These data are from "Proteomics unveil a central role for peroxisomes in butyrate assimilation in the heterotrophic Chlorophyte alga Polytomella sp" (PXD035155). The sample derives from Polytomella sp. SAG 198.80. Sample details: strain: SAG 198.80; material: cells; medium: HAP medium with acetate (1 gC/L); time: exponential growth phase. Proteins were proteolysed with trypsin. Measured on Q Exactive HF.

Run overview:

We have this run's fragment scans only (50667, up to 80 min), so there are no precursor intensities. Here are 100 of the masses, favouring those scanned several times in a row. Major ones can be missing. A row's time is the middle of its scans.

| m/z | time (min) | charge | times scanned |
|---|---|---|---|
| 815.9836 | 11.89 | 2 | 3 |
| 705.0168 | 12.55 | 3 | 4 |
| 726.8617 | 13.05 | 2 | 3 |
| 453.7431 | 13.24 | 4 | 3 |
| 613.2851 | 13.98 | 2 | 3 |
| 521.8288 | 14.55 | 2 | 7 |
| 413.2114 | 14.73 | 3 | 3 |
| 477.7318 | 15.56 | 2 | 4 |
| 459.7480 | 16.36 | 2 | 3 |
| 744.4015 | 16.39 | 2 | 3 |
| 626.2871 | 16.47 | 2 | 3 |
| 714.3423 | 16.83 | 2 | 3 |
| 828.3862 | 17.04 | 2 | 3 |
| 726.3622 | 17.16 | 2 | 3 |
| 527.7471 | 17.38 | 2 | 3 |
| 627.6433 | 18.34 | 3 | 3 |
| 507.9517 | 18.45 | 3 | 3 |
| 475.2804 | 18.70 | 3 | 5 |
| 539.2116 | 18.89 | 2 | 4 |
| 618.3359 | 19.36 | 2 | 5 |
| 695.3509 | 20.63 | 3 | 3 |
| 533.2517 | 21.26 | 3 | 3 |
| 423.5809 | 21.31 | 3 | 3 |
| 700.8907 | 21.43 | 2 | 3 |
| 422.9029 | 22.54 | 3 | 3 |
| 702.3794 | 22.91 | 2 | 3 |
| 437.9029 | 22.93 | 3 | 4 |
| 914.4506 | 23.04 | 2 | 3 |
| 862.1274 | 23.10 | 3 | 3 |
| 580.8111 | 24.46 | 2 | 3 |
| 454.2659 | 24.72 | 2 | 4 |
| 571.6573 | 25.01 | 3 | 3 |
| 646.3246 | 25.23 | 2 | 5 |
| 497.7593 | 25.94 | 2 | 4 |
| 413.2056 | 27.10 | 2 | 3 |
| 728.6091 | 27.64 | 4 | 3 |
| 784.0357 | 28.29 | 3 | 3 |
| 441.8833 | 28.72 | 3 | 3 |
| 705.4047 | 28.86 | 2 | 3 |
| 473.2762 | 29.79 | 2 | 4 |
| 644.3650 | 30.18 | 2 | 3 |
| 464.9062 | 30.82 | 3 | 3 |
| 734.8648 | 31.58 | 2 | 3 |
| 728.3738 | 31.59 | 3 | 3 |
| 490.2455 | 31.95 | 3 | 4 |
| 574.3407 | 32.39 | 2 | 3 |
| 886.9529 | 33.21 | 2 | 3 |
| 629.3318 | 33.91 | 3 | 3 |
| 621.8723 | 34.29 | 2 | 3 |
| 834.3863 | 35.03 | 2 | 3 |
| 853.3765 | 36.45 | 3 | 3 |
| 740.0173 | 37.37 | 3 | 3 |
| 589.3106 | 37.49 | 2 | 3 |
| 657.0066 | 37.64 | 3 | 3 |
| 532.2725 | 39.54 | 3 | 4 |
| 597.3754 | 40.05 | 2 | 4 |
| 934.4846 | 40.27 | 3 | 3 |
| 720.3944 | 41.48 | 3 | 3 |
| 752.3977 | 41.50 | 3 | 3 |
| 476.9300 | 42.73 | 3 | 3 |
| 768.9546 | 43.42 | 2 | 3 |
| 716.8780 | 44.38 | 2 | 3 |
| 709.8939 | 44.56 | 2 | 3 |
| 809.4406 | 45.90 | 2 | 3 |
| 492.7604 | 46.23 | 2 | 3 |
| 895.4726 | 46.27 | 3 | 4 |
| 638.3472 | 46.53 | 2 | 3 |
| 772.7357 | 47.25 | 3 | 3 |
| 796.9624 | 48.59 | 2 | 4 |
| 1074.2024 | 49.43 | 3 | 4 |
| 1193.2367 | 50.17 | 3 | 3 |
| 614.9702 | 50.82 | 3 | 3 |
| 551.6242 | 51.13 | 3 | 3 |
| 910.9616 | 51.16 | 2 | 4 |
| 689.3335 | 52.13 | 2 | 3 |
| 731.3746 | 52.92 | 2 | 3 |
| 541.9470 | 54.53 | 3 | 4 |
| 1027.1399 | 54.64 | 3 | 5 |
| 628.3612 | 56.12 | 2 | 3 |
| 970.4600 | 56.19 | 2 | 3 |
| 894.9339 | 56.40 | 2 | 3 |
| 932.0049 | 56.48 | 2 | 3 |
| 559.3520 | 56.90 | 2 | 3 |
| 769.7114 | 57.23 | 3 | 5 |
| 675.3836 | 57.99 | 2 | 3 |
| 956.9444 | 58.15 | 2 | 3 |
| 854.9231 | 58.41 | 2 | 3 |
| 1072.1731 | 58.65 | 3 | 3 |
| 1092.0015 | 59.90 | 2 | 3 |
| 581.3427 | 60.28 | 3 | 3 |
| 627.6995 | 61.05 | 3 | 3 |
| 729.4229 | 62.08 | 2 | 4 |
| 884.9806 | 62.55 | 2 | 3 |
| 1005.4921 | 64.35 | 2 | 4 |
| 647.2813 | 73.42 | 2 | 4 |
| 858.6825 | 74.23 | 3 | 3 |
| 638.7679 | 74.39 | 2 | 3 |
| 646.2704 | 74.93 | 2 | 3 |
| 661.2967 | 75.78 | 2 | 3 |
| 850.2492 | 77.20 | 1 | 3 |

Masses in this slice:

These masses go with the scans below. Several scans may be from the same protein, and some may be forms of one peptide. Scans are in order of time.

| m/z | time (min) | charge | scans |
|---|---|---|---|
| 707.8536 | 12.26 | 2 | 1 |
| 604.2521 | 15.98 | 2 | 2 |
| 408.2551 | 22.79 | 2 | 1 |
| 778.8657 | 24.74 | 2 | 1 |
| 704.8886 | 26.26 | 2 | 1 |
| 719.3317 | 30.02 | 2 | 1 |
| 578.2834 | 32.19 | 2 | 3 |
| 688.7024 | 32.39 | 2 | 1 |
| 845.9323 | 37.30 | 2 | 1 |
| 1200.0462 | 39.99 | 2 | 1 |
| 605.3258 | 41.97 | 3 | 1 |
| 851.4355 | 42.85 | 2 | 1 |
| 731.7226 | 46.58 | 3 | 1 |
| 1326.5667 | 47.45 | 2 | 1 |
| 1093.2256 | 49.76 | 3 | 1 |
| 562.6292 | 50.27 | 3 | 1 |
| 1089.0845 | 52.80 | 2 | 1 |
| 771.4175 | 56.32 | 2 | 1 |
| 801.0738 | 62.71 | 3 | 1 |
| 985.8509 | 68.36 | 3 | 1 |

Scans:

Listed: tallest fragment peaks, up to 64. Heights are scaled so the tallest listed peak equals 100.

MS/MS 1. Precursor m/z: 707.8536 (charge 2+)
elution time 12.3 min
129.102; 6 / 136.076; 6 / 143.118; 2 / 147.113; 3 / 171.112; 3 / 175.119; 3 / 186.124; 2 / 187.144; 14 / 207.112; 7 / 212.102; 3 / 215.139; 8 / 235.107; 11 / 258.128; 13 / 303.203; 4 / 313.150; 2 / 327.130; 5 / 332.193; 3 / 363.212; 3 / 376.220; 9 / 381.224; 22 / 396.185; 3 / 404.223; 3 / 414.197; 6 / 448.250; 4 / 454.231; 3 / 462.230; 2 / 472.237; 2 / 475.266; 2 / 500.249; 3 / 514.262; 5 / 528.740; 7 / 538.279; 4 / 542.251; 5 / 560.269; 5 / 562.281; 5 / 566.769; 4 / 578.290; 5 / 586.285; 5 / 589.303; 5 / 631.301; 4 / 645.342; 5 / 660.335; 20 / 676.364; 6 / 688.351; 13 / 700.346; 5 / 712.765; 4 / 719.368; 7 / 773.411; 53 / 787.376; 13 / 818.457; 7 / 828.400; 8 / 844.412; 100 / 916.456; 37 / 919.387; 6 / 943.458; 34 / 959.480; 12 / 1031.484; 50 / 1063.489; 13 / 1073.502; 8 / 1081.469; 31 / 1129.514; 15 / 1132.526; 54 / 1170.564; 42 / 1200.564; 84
Hits: {"TIAGEVGSSTMPHK": "99%"}
From: Adenylosuccinate lyase (PPAR00522_LOCUS1278, A0A7S0Y9W8, Polytomella parva)
Fragment annotation:
147.113  y1
381.224  y3
700.346  y6
787.376  y7
943.458  y9
1129.514  y11
1200.564  y12
215.139  b2
472.237  b5
129.102  y1-H2O
363.212  y3-H2O
454.231  b5-H2O
187.144  a2

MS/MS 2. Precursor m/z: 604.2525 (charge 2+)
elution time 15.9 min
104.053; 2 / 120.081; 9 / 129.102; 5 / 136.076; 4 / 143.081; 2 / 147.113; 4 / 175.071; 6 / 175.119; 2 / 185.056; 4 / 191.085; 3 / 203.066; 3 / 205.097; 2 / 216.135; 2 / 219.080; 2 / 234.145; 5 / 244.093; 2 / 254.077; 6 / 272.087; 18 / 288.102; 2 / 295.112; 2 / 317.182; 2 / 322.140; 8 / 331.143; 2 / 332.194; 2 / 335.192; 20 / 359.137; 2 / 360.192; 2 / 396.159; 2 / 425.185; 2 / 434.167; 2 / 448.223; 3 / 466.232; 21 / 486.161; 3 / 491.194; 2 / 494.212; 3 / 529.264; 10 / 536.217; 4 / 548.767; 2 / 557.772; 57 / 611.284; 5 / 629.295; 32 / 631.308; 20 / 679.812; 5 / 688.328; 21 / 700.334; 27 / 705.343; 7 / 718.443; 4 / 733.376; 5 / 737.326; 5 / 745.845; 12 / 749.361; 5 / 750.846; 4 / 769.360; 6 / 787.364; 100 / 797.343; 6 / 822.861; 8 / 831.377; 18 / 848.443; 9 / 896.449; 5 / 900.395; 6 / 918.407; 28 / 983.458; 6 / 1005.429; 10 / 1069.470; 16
Hits: {"DSSMSAYMTSK": "99%"}
From: Histidine kinase/HSP90-like ATPase domain-containing protein (PPAR00522_LOCUS4329, A0A7S0YC02, Polytomella parva)
Fragment annotation:
147.113  y1
234.145  y2
335.192  y3
466.232  y4
629.295  y5
700.334  y6
787.364  y7
918.407  y8
1005.429  y9
203.066  b2
129.102  y1-H2O
216.135  y2-H2O
317.182  y3-H2O
448.223  y4-H2O
611.284  y5-H2O
769.360  y7-H2O
900.395  y8-H2O
494.212  y9-H2O²⁺
185.056  b2-H2O
272.087  b3-H2O
175.071  a2
191.085  int(SM-CO)
219.080  int(SM)
295.112  int(YM)
322.140  int(SAY)
396.159  int(YMT)
104.053  M immonium
136.076  Y immonium

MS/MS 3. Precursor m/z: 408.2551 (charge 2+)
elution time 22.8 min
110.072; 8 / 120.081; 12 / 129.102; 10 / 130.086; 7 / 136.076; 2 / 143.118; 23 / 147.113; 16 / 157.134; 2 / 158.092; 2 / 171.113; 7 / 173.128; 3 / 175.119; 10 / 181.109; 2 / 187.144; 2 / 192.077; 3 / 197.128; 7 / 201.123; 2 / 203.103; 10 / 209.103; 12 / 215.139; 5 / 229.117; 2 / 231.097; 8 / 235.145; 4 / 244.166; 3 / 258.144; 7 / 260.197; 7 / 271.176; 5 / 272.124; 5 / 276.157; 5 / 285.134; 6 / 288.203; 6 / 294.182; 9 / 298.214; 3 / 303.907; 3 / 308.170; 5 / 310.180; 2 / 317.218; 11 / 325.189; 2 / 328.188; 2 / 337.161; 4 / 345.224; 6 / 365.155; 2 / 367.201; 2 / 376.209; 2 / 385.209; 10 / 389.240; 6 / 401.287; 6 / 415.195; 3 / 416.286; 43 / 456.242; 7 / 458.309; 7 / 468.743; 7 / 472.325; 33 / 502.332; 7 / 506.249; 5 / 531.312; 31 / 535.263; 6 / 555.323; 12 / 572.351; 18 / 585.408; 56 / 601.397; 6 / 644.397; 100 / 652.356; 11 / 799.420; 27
Hits: {"TEIAILR": "95%"}
From: Protein kinase domain-containing protein (PPAR00522_LOCUS5641, A0A7S0UV82, Polytomella parva)
Fragment annotation:
175.119  y1
288.203  y2
401.287  y3
472.325  y4
585.408  y5
231.097  b2
158.092  y1-NH3
271.176  y2-NH3
203.103  a2
298.214  int(IAI)
Likely co-fragmented peptide: AVLDVGLK/2 at m/z 407.76, with y1 147.113, b2 171.113, y2 260.197, y3 317.218, y4 416.286, y5 531.312, y6 644.397

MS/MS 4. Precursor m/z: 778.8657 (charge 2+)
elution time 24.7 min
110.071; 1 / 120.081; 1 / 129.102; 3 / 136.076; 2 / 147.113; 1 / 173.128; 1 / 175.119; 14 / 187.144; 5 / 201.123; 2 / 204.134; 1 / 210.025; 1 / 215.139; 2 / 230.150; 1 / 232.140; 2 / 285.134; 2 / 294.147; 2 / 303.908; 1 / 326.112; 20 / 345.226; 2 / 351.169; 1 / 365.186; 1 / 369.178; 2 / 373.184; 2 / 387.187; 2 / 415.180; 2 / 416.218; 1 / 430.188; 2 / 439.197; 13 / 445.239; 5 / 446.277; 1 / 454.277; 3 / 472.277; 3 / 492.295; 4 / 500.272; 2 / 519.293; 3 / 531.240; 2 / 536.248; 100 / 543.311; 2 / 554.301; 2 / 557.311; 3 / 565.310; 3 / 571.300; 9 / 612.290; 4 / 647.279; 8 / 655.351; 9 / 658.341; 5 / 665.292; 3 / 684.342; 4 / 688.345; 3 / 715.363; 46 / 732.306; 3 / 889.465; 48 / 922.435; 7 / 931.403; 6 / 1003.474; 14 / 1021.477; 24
Hits: {"KEELASSFEPLC[Trioxidation]R": "90%"}
From: Histidine kinase/HSP90-like ATPase domain-containing protein (PPAR00522_LOCUS4329, A0A7S0YC02, Polytomella parva)
Fragment annotation:
175.119  y1
326.112  y2
439.197  y3
536.248  y4
665.292  y5
387.187  b3
500.272  b4
571.300  b5
658.341  b6
1021.477  b9
647.279  y5-H2O
369.178  b3-H2O
1003.474  b9-H2O
230.150  a2
472.277  a4
543.311  a5
120.081  F immonium

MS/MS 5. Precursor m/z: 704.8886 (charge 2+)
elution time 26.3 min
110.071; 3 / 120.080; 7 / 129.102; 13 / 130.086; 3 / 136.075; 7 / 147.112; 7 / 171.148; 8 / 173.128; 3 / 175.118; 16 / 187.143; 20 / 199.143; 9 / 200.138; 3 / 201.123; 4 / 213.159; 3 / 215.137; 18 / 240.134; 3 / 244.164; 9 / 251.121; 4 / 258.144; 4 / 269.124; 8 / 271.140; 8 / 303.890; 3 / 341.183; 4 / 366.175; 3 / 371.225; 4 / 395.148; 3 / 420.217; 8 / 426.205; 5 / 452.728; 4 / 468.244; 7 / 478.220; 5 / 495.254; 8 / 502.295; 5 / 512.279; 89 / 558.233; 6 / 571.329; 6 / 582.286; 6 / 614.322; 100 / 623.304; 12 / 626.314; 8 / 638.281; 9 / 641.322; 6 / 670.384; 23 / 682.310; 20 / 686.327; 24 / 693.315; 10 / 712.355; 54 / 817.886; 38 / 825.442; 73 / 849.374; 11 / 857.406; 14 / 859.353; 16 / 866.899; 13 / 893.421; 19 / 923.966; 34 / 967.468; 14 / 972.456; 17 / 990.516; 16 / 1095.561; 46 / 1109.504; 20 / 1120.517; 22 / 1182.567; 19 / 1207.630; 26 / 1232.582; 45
Hits: {"TLVGNVLAEPGNPK": "99%"}
From: UBX domain-containing protein (PPAR00522_LOCUS1003, A0A7S0UJM2, Polytomella parva)
Fragment annotation:
147.112  y1
244.164  y2
512.279  y5
641.322  y6
712.355  y7
825.442  y8
1095.561  y11
215.137  b2
371.225  b4
129.102  y1-H2O
130.086  y1-NH3
341.183  y3-NH3
495.254  y5-NH3
623.304  y6-H2O
468.244  b5-NH3
187.143  a2
269.124  int(PGN)
271.140  int(VGN)
366.175  int(PGNP)

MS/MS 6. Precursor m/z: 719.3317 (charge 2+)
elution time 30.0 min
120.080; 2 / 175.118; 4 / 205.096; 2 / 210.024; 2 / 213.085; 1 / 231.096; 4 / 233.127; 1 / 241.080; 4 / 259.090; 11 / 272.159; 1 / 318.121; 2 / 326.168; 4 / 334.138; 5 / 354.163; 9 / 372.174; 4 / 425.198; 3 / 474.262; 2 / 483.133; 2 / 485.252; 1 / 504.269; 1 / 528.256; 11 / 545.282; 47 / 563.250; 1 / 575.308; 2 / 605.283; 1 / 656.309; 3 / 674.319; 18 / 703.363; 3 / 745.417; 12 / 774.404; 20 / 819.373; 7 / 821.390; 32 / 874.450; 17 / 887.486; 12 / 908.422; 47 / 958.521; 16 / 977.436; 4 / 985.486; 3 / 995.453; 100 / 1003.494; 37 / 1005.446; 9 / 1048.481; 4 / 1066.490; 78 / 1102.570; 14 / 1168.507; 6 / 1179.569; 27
Hits: {"EELASSFEPLC[Carbamidomethyl]R": "99%"}
From: Histidine kinase/HSP90-like ATPase domain-containing protein (PPAR00522_LOCUS4329, A0A7S0YC02, Polytomella parva)
Fragment annotation:
175.118  y1
545.282  y4
674.319  y5
821.390  y6
908.422  y7
995.453  y8
1066.490  y9
1179.569  y10
259.090  b2
372.174  b3
318.121  y2-NH3
528.256  y4-NH3
656.309  y5-H2O
977.436  y8-H2O
1048.481  y9-H2O
241.080  b2-H2O
354.163  b3-H2O
425.198  b4-H2O
231.096  a2
272.159  int(LAS)
120.080  F immonium

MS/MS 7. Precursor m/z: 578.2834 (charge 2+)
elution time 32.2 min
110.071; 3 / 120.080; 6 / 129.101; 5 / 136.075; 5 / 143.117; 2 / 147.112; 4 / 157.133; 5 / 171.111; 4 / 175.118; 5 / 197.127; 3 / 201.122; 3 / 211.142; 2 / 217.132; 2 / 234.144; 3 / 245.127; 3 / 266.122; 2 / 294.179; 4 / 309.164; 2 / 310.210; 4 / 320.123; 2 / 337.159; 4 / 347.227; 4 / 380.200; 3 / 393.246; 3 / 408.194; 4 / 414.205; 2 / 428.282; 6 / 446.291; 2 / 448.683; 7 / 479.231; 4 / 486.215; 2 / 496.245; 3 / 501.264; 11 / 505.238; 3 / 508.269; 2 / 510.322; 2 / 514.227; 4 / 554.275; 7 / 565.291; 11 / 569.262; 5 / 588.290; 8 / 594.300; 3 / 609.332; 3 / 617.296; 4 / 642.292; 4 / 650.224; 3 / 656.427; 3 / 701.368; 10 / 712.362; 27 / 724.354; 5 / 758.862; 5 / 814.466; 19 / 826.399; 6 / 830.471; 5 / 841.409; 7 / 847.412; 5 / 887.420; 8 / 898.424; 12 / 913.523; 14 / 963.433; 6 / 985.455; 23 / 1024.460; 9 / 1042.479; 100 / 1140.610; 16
Hits: {"IGSGEFGDVFK": "99%"}
From: Protein kinase domain-containing protein (PPAR00522_LOCUS5641, A0A7S0UV82, Polytomella parva)
Fragment annotation:
147.112  y1
294.179  y2
393.246  y3
508.269  y4
565.291  y5
712.362  y6
841.409  y7
898.424  y8
985.455  y9
1042.479  y10
171.111  b2
129.101  y1-H2O
1024.460  y10-H2O
143.117  a2
320.123  int(FGD)
120.080  F immonium

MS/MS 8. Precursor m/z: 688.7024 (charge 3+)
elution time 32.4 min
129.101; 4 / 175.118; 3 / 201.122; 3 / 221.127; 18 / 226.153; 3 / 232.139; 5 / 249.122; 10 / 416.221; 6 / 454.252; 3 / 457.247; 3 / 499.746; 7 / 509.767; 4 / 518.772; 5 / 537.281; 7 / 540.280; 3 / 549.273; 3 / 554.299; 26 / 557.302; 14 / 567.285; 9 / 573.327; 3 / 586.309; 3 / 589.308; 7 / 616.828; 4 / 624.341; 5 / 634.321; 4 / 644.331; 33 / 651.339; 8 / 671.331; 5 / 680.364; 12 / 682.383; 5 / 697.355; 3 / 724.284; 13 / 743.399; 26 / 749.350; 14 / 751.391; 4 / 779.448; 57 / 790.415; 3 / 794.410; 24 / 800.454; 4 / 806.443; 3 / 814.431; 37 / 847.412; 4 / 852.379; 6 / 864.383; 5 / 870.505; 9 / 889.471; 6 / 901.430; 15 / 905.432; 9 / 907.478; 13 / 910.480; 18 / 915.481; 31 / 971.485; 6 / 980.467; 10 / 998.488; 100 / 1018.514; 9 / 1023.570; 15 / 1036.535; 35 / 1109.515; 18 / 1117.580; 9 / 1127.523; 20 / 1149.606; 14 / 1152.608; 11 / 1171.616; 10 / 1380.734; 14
Hits: {"AHNKLELTELTAVSPLDGR": "99%"}
From: Adenylosuccinate lyase (PPAR00522_LOCUS1278, A0A7S0Y9W8, Polytomella parva)
Fragment annotation:
175.118  y1
232.139  y2
557.302  y5
644.331  y6
743.399  y7
814.431  y8
915.481  y9
806.443  b7
454.252  b8²⁺
1036.535  b9
518.772  b9²⁺
1149.606  b10
540.280  y5-NH3
889.471  b8-H2O
1018.514  b9-H2O
509.767  b9-H2O²⁺
616.828  b11-H2O²⁺
794.410  b15-NH3²⁺

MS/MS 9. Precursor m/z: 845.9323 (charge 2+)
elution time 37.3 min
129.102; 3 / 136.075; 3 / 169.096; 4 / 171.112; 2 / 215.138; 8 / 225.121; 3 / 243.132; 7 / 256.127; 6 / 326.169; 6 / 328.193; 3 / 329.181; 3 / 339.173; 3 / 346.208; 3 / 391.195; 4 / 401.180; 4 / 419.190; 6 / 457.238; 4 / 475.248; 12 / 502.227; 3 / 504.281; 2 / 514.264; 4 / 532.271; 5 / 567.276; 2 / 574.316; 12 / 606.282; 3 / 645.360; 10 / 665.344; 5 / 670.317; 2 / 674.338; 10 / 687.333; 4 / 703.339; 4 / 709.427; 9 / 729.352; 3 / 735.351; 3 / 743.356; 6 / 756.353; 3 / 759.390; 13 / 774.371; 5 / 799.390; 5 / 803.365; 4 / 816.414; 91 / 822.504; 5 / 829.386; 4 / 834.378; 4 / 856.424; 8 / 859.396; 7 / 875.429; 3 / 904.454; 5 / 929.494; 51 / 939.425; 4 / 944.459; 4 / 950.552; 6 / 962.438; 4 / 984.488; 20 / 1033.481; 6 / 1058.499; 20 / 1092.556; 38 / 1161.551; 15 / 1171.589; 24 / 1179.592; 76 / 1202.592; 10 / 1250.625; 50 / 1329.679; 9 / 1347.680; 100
Hits: {"ELTPASYIGNAVEQAK": "99%"}
From: Adenylosuccinate lyase (PPAR00522_LOCUS1278, A0A7S0Y9W8, Polytomella parva)
Fragment annotation:
346.208  y3
475.248  y4
574.316  y5
645.360  y6
759.390  y7
816.414  y8
929.494  y9
1092.556  y10
1179.592  y11
1250.625  y12
1347.680  y13
674.338  y13²⁺
243.132  b2
129.102  y1-H2O
328.193  y3-H2O
329.181  y3-NH3
457.238  y4-H2O
799.390  y8-NH3
1329.679  y13-H2O
665.344  y13-H2O²⁺
225.121  b2-H2O
326.169  b3-H2O
215.138  a2
169.096  int(PA)
171.112  int(IG)
256.127  int(PAS)
419.190  int(PASY)
532.271  int(PASYI)
136.075  Y immonium

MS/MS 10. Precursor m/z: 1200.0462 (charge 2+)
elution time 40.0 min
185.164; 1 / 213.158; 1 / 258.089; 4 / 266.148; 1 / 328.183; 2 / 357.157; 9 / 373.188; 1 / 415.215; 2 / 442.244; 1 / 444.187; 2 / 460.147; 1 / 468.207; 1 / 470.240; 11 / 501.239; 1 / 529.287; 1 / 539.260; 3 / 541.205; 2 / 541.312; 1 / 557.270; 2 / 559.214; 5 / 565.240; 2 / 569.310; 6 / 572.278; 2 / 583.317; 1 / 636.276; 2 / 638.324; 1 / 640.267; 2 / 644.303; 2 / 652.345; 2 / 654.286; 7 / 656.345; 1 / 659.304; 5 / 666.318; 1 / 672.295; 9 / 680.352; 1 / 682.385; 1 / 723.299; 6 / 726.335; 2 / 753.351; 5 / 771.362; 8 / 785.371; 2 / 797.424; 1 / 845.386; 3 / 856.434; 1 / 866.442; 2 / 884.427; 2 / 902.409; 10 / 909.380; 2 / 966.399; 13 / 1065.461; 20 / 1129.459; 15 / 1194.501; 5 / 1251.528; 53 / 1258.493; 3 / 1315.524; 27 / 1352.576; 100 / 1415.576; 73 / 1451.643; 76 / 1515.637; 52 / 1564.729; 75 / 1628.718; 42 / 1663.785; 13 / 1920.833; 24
Hits: {"IVDSPC[Carbamidomethyl]VLVTGEYGWSANM[Oxidation]ER": "99%"}
From: Histidine kinase/HSP90-like ATPase domain-containing protein (PPAR00522_LOCUS4329, A0A7S0YC02, Polytomella parva)
Fragment annotation:
565.240  y4
636.276  y5
723.299  y6
909.380  y7
966.399  y8
1129.459  y9
1258.493  y10
1315.524  y11
1515.637  y13
1628.718  y14
213.158  b2
328.183  b3
415.215  b4
672.295  b6
771.362  b7
501.239  y4-CH4SO
659.304  y6-CH4SO
845.386  y7-CH4SO
1065.461  y9-CH4SO
1194.501  y10-CH4SO
1251.528  y11-CH4SO
1352.576  y12-CH4SO
1451.643  y13-CH4SO
1564.729  y14-CH4SO
1663.785  y15-CH4SO
654.286  b6-H2O
753.351  b7-H2O
866.442  b8-H2O
185.164  a2
644.303  a6
357.157  int(PC[Carbamidomethyl]V)
373.188  int(C[Carbamidomethyl]VL)
444.187  int(SPC[Carbamidomethyl]V)
460.147  int(DSPC[Carbamidomethyl])
470.240  int(PC[Carbamidomethyl]VL)

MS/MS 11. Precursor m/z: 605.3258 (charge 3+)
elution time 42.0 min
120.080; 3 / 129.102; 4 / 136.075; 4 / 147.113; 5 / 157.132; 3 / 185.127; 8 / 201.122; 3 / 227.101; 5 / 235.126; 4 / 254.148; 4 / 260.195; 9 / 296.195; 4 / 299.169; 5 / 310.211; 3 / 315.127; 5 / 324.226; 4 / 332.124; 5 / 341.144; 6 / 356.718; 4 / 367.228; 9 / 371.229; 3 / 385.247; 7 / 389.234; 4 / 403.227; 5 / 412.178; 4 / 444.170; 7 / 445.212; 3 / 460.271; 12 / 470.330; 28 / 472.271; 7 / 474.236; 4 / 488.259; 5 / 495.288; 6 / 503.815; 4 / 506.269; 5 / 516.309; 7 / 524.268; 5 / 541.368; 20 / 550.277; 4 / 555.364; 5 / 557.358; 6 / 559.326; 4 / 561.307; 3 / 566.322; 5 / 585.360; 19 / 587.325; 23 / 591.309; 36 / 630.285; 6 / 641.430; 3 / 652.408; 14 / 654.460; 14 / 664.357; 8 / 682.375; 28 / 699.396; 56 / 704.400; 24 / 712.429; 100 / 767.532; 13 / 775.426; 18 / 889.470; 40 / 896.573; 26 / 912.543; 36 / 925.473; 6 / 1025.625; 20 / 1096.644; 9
Hits: {"KTLEINPENAIMAELK": "99%"}
From: Histidine kinase/HSP90-like ATPase domain-containing protein (PPAR00522_LOCUS4329, A0A7S0YC02, Polytomella parva)
Fragment annotation:
147.113  y1
260.195  y2
389.234  y3
460.271  y4
591.309  y5
704.400  y6
775.426  y7
889.470  y8
472.271  b4
585.360  b5
699.396  b6
129.102  y1-H2O
371.229  y3-H2O
682.375  b6-NH3
557.358  a5
299.169  int(NAI)
315.127  int(ENA)
332.124  int(MAE)
341.144  int(NPE)
412.178  int(PENA)

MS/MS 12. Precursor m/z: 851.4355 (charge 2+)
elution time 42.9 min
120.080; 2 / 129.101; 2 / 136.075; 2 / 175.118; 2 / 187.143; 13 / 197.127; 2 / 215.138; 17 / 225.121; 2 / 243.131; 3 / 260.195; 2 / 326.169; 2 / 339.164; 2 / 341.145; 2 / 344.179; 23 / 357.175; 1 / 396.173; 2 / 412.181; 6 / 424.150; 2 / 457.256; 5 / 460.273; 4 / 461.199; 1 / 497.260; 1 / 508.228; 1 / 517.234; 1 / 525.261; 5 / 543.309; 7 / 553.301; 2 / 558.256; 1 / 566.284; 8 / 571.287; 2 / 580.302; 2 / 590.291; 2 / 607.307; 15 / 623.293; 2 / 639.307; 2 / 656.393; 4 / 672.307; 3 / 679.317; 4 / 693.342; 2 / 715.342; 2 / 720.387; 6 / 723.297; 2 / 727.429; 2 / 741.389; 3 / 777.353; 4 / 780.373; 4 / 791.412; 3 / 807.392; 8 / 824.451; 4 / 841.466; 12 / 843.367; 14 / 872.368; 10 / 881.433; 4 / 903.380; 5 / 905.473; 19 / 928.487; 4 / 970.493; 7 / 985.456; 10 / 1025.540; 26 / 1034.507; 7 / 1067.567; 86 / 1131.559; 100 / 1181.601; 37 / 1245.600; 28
Hits: {"TLEINPENAIM[Oxidation]AELK": "99%"}
From: Histidine kinase/HSP90-like ATPase domain-containing protein (PPAR00522_LOCUS4329, A0A7S0YC02, Polytomella parva)
Fragment annotation:
260.195  y2
460.273  y4
607.307  y5
720.387  y6
905.473  y8
1034.507  y9
1131.559  y10
566.284  y10²⁺
1245.600  y11
215.138  b2
344.179  b3
457.256  b4
129.101  y1-H2O
543.309  y5-CH4SO
656.393  y6-CH4SO
727.429  y7-CH4SO
841.466  y8-CH4SO
1067.567  y10-CH4SO
1181.601  y11-CH4SO
197.127  b2-H2O
326.169  b3-H2O
780.373  b7-NH3
187.143  a2
225.121  int(LE-H2O)
243.131  int(LE)
339.164  int(EIN-H2O)
341.145  int(NPE)
357.175  int(EIN)
412.181  int(PENA)
525.261  int(PENAI)

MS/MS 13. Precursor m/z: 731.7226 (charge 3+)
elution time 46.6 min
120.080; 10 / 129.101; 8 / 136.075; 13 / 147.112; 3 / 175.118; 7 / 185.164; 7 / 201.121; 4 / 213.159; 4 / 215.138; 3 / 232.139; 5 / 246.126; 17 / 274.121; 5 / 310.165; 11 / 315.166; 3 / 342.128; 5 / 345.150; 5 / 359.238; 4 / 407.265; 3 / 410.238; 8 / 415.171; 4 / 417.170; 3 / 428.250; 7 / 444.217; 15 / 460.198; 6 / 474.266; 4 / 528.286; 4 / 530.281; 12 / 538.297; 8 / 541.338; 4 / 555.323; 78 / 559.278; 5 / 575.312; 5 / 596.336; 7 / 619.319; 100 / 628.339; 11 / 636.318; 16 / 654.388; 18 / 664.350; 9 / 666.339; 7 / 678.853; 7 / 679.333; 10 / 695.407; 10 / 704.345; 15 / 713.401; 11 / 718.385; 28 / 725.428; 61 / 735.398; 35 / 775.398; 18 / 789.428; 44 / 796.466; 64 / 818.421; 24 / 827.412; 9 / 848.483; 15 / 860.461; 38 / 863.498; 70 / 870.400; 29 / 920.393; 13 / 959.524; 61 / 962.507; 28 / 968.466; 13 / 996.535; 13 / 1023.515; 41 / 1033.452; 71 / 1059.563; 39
Hits: {"IVNTLATLSEQYAAVPM[Oxidation]LSR": "90%"}
From: Adenylosuccinate lyase (PPAR00522_LOCUS1278, A0A7S0Y9W8, Polytomella parva)
Fragment annotation:
175.118  y1
619.319  y5
310.165  y5²⁺
718.385  y6
789.428  y7
860.461  y8
1023.515  y9
213.159  b2
428.250  b4
541.338  b5
713.401  b7
555.323  y5-CH4SO
654.388  y6-CH4SO
725.428  y7-CH4SO
796.466  y8-CH4SO
959.524  y9-CH4SO
410.238  b4-H2O
695.407  b7-H2O
185.164  a2
315.166  int(VNT)
136.075  Y immonium

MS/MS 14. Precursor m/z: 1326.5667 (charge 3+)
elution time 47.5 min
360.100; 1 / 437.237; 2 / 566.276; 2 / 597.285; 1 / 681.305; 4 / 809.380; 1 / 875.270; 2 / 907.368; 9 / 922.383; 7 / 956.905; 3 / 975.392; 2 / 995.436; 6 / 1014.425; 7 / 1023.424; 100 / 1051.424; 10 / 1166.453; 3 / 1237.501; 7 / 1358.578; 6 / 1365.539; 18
Hits: {"LGLSIDEDEEGEAVDEDLPPLEEDGAADEGSRMEEVD as its M+3 isotope": "60%"}
From: Histidine kinase/HSP90-like ATPase domain-containing protein (PPAR00522_LOCUS4329, A0A7S0YC02, Polytomella parva), if the peptide is right
Fragment annotation:
922.383  y8
1051.424  y9
1166.453  y10
1237.501  y11
1365.539  y13
1023.424  y19²⁺
1358.578  b13
1014.425  y19-H2O²⁺
360.100  int(DED)
437.237  int(PPLE)
566.276  int(PPLEE)
681.305  int(PPLEED)

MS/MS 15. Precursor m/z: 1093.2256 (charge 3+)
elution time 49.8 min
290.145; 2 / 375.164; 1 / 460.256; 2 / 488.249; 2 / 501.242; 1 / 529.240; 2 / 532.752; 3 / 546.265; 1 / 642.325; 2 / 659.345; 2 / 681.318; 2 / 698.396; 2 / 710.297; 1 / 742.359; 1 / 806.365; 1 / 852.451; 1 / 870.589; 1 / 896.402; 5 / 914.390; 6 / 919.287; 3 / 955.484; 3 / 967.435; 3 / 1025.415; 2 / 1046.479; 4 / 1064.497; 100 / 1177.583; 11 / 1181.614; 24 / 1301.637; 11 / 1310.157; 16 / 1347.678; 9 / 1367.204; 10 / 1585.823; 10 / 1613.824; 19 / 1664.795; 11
Hits: {"LGFNNIQEPRPIYAPGYGLIPASQLYDDR": "90%"}
From: K Homology domain-containing protein (PPAR00522_LOCUS10057, A0A7S0UW84, Polytomella parva)
Fragment annotation:
290.145  y2
681.318  y5
896.402  y7
967.435  y8
1064.497  y9
532.752  y9²⁺
1177.583  y10
1347.678  y12
1664.795  y15
1181.614  y21²⁺
1310.157  y23²⁺
546.265  b5
659.345  b6
1613.824  b14
1046.479  y9-H2O
1301.637  y23-NH3²⁺
529.240  b5-NH3
642.325  b6-NH3
375.164  int(PGYG)
488.249  int(PGYGL)
698.396  int(PRPIYA)

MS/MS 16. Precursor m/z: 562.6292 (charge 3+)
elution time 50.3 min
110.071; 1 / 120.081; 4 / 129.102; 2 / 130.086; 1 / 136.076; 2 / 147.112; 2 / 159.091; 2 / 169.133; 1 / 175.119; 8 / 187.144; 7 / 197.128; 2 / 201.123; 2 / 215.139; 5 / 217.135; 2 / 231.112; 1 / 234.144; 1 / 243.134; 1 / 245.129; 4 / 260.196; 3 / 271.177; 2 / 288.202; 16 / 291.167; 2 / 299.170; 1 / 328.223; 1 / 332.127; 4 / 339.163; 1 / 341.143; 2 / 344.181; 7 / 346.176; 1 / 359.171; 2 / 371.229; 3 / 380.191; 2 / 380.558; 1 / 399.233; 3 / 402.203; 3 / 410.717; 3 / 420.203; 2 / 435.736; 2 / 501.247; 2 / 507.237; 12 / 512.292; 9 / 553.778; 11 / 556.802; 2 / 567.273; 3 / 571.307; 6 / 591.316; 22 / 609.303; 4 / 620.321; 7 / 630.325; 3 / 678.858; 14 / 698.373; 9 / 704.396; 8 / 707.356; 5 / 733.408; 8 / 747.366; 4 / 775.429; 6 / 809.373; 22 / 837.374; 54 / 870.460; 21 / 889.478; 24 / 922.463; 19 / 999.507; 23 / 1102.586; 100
Against scan 12, the neutral mass is about 15.99 Da lighter. Shared peaks include scan 12's b2, b3 and y2. Shifted by that mass: scan 12's y5 to 591.316, y6 to 704.396, y8 to 889.478.
Hits: {"TLEINPENAIMAELK": "99%"}
From: Histidine kinase/HSP90-like ATPase domain-containing protein (PPAR00522_LOCUS4329, A0A7S0YC02, Polytomella parva)
Fragment annotation:
147.112  y1
260.196  y2
591.316  y5
704.396  y6
775.429  y7
889.478  y8
215.139  b2
344.181  b3
571.307  b5
129.102  y1-H2O
130.086  y1-NH3
371.229  y3-H2O
501.247  y9-NH3²⁺
197.128  b2-H2O
187.144  a2

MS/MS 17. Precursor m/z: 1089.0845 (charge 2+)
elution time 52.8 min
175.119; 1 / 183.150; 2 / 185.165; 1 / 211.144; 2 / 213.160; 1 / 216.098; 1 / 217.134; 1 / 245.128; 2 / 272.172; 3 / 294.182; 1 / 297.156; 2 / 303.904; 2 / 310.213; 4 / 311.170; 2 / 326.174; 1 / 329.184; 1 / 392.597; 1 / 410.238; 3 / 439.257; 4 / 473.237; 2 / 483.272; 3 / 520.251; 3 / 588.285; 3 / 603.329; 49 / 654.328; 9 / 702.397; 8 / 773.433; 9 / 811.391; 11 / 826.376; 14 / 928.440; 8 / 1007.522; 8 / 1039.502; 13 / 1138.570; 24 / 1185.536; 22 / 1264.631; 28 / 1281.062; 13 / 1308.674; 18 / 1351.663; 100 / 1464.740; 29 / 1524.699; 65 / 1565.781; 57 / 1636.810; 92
Compared with scan 13, this peptide measures about 15.99 Da lighter. Recurring here: that scan's b2 and y1. Shifted by that mass: that scan's y5 to 603.329, y6 to 702.397, y7 to 773.433, y9 to 1007.522.
Hits: {"IVNTLATLSEQYAAVPMLSR": "99%"}
From: Adenylosuccinate lyase (PPAR00522_LOCUS1278, A0A7S0Y9W8, Polytomella parva)
Fragment annotation:
175.119  y1
603.329  y5
702.397  y6
773.433  y7
1007.522  y9
1264.631  y11
1351.663  y12
1464.740  y13
1565.781  y14
1636.810  y15
213.160  b2
245.128  y2-NH3
410.238  b4-H2O
185.165  a2
216.098  int(NT)

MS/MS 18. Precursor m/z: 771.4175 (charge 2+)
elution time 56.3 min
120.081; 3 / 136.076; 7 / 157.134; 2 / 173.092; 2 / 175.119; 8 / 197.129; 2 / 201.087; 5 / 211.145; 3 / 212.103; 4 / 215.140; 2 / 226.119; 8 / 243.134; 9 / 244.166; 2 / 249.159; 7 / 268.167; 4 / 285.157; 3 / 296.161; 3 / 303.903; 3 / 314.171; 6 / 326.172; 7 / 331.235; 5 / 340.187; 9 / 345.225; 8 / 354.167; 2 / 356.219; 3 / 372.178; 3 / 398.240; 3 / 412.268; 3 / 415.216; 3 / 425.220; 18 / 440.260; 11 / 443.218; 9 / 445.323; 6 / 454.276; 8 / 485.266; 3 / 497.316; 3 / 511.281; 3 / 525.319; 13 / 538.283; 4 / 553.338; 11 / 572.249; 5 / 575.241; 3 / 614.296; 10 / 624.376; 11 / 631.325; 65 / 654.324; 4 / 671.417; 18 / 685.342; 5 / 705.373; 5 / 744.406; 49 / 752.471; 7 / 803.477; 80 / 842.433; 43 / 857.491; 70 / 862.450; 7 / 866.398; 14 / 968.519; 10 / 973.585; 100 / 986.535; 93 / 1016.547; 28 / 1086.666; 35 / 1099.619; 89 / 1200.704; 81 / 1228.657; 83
Hits: {"EAIELEILPLMDR": "99%"}
From: Adenylosuccinate lyase (PPAR00522_LOCUS1278, A0A7S0Y9W8, Polytomella parva)
Fragment annotation:
175.119  y1
631.325  y5
744.406  y6
857.491  y7
986.535  y8
1099.619  y9
1228.657  y10
201.087  b2
314.171  b3
443.218  b4
685.342  b6
614.296  y5-NH3
968.519  y8-H2O
296.161  b3-H2O
538.283  b5-H2O
173.092  a2
415.216  a4
211.145  int(LP)
215.140  int(IE-CO)
243.134  int(IE)
354.167  int(ELE-H2O)
356.219  int(IEL)
372.178  int(ELE)

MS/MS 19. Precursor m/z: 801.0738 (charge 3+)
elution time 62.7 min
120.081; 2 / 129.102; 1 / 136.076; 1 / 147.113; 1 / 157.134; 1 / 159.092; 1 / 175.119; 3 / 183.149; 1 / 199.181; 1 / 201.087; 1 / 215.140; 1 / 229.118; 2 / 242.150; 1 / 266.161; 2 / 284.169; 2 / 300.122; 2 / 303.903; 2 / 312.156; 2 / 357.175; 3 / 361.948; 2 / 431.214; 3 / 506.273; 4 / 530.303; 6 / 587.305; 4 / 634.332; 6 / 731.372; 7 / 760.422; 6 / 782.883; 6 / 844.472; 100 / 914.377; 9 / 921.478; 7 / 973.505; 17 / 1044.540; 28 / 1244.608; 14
Hits: {"LATDLDNSWEVLAEPIQTVMR": "90%"}
From: Adenylosuccinate lyase (PPAR00522_LOCUS1278, A0A7S0Y9W8, Polytomella parva)
Fragment annotation:
175.119  y1
506.273  y4
634.332  y5
844.472  y7
973.505  y8
1044.540  y9
157.134  a2
201.087  int(AE)
229.118  int(DL)
242.150  int(IQ)
159.092  W immonium

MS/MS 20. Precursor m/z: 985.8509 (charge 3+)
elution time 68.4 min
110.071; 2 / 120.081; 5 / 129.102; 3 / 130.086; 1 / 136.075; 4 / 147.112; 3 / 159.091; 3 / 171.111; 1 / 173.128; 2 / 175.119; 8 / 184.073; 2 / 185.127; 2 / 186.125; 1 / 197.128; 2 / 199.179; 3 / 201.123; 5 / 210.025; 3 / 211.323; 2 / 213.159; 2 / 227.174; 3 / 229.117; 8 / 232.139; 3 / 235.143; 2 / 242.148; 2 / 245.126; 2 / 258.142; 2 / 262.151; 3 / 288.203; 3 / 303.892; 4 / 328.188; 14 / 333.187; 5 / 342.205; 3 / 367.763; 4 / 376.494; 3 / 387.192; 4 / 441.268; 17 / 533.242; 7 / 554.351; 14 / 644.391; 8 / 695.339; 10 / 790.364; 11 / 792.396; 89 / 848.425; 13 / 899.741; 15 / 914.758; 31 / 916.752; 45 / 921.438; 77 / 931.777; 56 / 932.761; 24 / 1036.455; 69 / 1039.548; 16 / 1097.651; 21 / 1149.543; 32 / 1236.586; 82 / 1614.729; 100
Hits: {"DLVLLLFETALLSSGFSLDEPNTFASR": "99%"}
From: Histidine kinase/HSP90-like ATPase domain-containing protein (PPAR00522_LOCUS4329, A0A7S0YC02, Polytomella parva)
Fragment annotation:
175.119  y1
262.151  y2
333.187  y3
695.339  y6
792.396  y7
921.438  y8
1036.455  y9
1149.543  y10
1236.586  y11
1614.729  y15
229.117  b2
328.188  b3
441.268  b4
554.351  b5
245.126  y2-NH3
201.123  a2
185.127  int(AL)
199.179  int(LL-CO)
213.159  int(LV)
227.174  int(LL)
120.081  F immonium

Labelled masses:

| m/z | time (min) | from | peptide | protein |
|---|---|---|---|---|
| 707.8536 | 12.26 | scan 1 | TIAGEVGSSTMPHK | Adenylosuccinate lyase (A0A7S0Y9W8) |
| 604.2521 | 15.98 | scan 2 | DSSMSAYMTSK | Histidine kinase/HSP90-like ATPase domain-containing protein (A0A7S0YC02) |
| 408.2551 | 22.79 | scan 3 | TEIAILR | Protein kinase domain-containing protein (A0A7S0UV82) |
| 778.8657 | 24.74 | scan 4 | KEELASSFEPLC[Trioxidation]R | Histidine kinase/HSP90-like ATPase domain-containing protein (A0A7S0YC02) |
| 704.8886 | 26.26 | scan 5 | TLVGNVLAEPGNPK | UBX domain-containing protein (A0A7S0UJM2) |
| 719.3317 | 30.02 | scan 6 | EELASSFEPLC[Carbamidomethyl]R | Histidine kinase/HSP90-like ATPase domain-containing protein (A0A7S0YC02) |
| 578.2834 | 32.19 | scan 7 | IGSGEFGDVFK | Protein kinase domain-containing protein (A0A7S0UV82) |
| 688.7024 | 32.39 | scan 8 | AHNKLELTELTAVSPLDGR | Adenylosuccinate lyase (A0A7S0Y9W8) |
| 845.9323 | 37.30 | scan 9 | ELTPASYIGNAVEQAK | Adenylosuccinate lyase (A0A7S0Y9W8) |
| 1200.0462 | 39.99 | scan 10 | IVDSPC[Carbamidomethyl]VLVTGEYGWSANM[Oxidation]ER | Histidine kinase/HSP90-like ATPase domain-containing protein (A0A7S0YC02) |
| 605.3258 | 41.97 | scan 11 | KTLEINPENAIMAELK | Histidine kinase/HSP90-like ATPase domain-containing protein (A0A7S0YC02) |
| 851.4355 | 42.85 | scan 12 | TLEINPENAIM[Oxidation]AELK | Histidine kinase/HSP90-like ATPase domain-containing protein (A0A7S0YC02) |
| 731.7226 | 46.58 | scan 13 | IVNTLATLSEQYAAVPM[Oxidation]LSR | Adenylosuccinate lyase (A0A7S0Y9W8) |
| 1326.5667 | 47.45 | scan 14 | LGLSIDEDEEGEAVDEDLPPLEEDGAADEGSRMEEVD as its M+3 isotope (uncertain) | Histidine kinase/HSP90-like ATPase domain-containing protein (A0A7S0YC02), if the peptide is right |
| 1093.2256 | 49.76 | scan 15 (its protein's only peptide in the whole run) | LGFNNIQEPRPIYAPGYGLIPASQLYDDR | K Homology domain-containing protein (A0A7S0UW84) (rests on one peptide) |
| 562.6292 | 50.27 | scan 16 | TLEINPENAIMAELK | Histidine kinase/HSP90-like ATPase domain-containing protein (A0A7S0YC02) |
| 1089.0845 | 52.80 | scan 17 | IVNTLATLSEQYAAVPMLSR | Adenylosuccinate lyase (A0A7S0Y9W8) |
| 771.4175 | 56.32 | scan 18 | EAIELEILPLMDR | Adenylosuccinate lyase (A0A7S0Y9W8) |
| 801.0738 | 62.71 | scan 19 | LATDLDNSWEVLAEPIQTVMR | Adenylosuccinate lyase (A0A7S0Y9W8) |
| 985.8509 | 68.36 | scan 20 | DLVLLLFETALLSSGFSLDEPNTFASR | Histidine kinase/HSP90-like ATPase domain-containing protein (A0A7S0YC02) |

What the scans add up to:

- Scans 1, 8, 9, 13, 17, 18 and 19: 6 peptides of Adenylosuccinate lyase (PPAR00522_LOCUS1278, A0A7S0Y9W8, Polytomella parva). These scans cover residues 54-72, 194-226, 345-358, 431-451 and 496-511 of its 517 residues.
- Scans 2, 4, 6, 10, 11, 12, 16 and 20: 7 peptides of Histidine kinase/HSP90-like ATPase domain-containing protein (PPAR00522_LOCUS4329, A0A7S0YC02, Polytomella parva). These scans cover residues 530-542, 561-581, 590-616 and 630-656 of its 699 residues. Scan 14 may belong here too.
- Scans 3 and 7: 2 peptides of Protein kinase domain-containing protein (PPAR00522_LOCUS5641, A0A7S0UV82, Polytomella parva). These scans cover residues 194-204 and 230-236 of its 497 residues.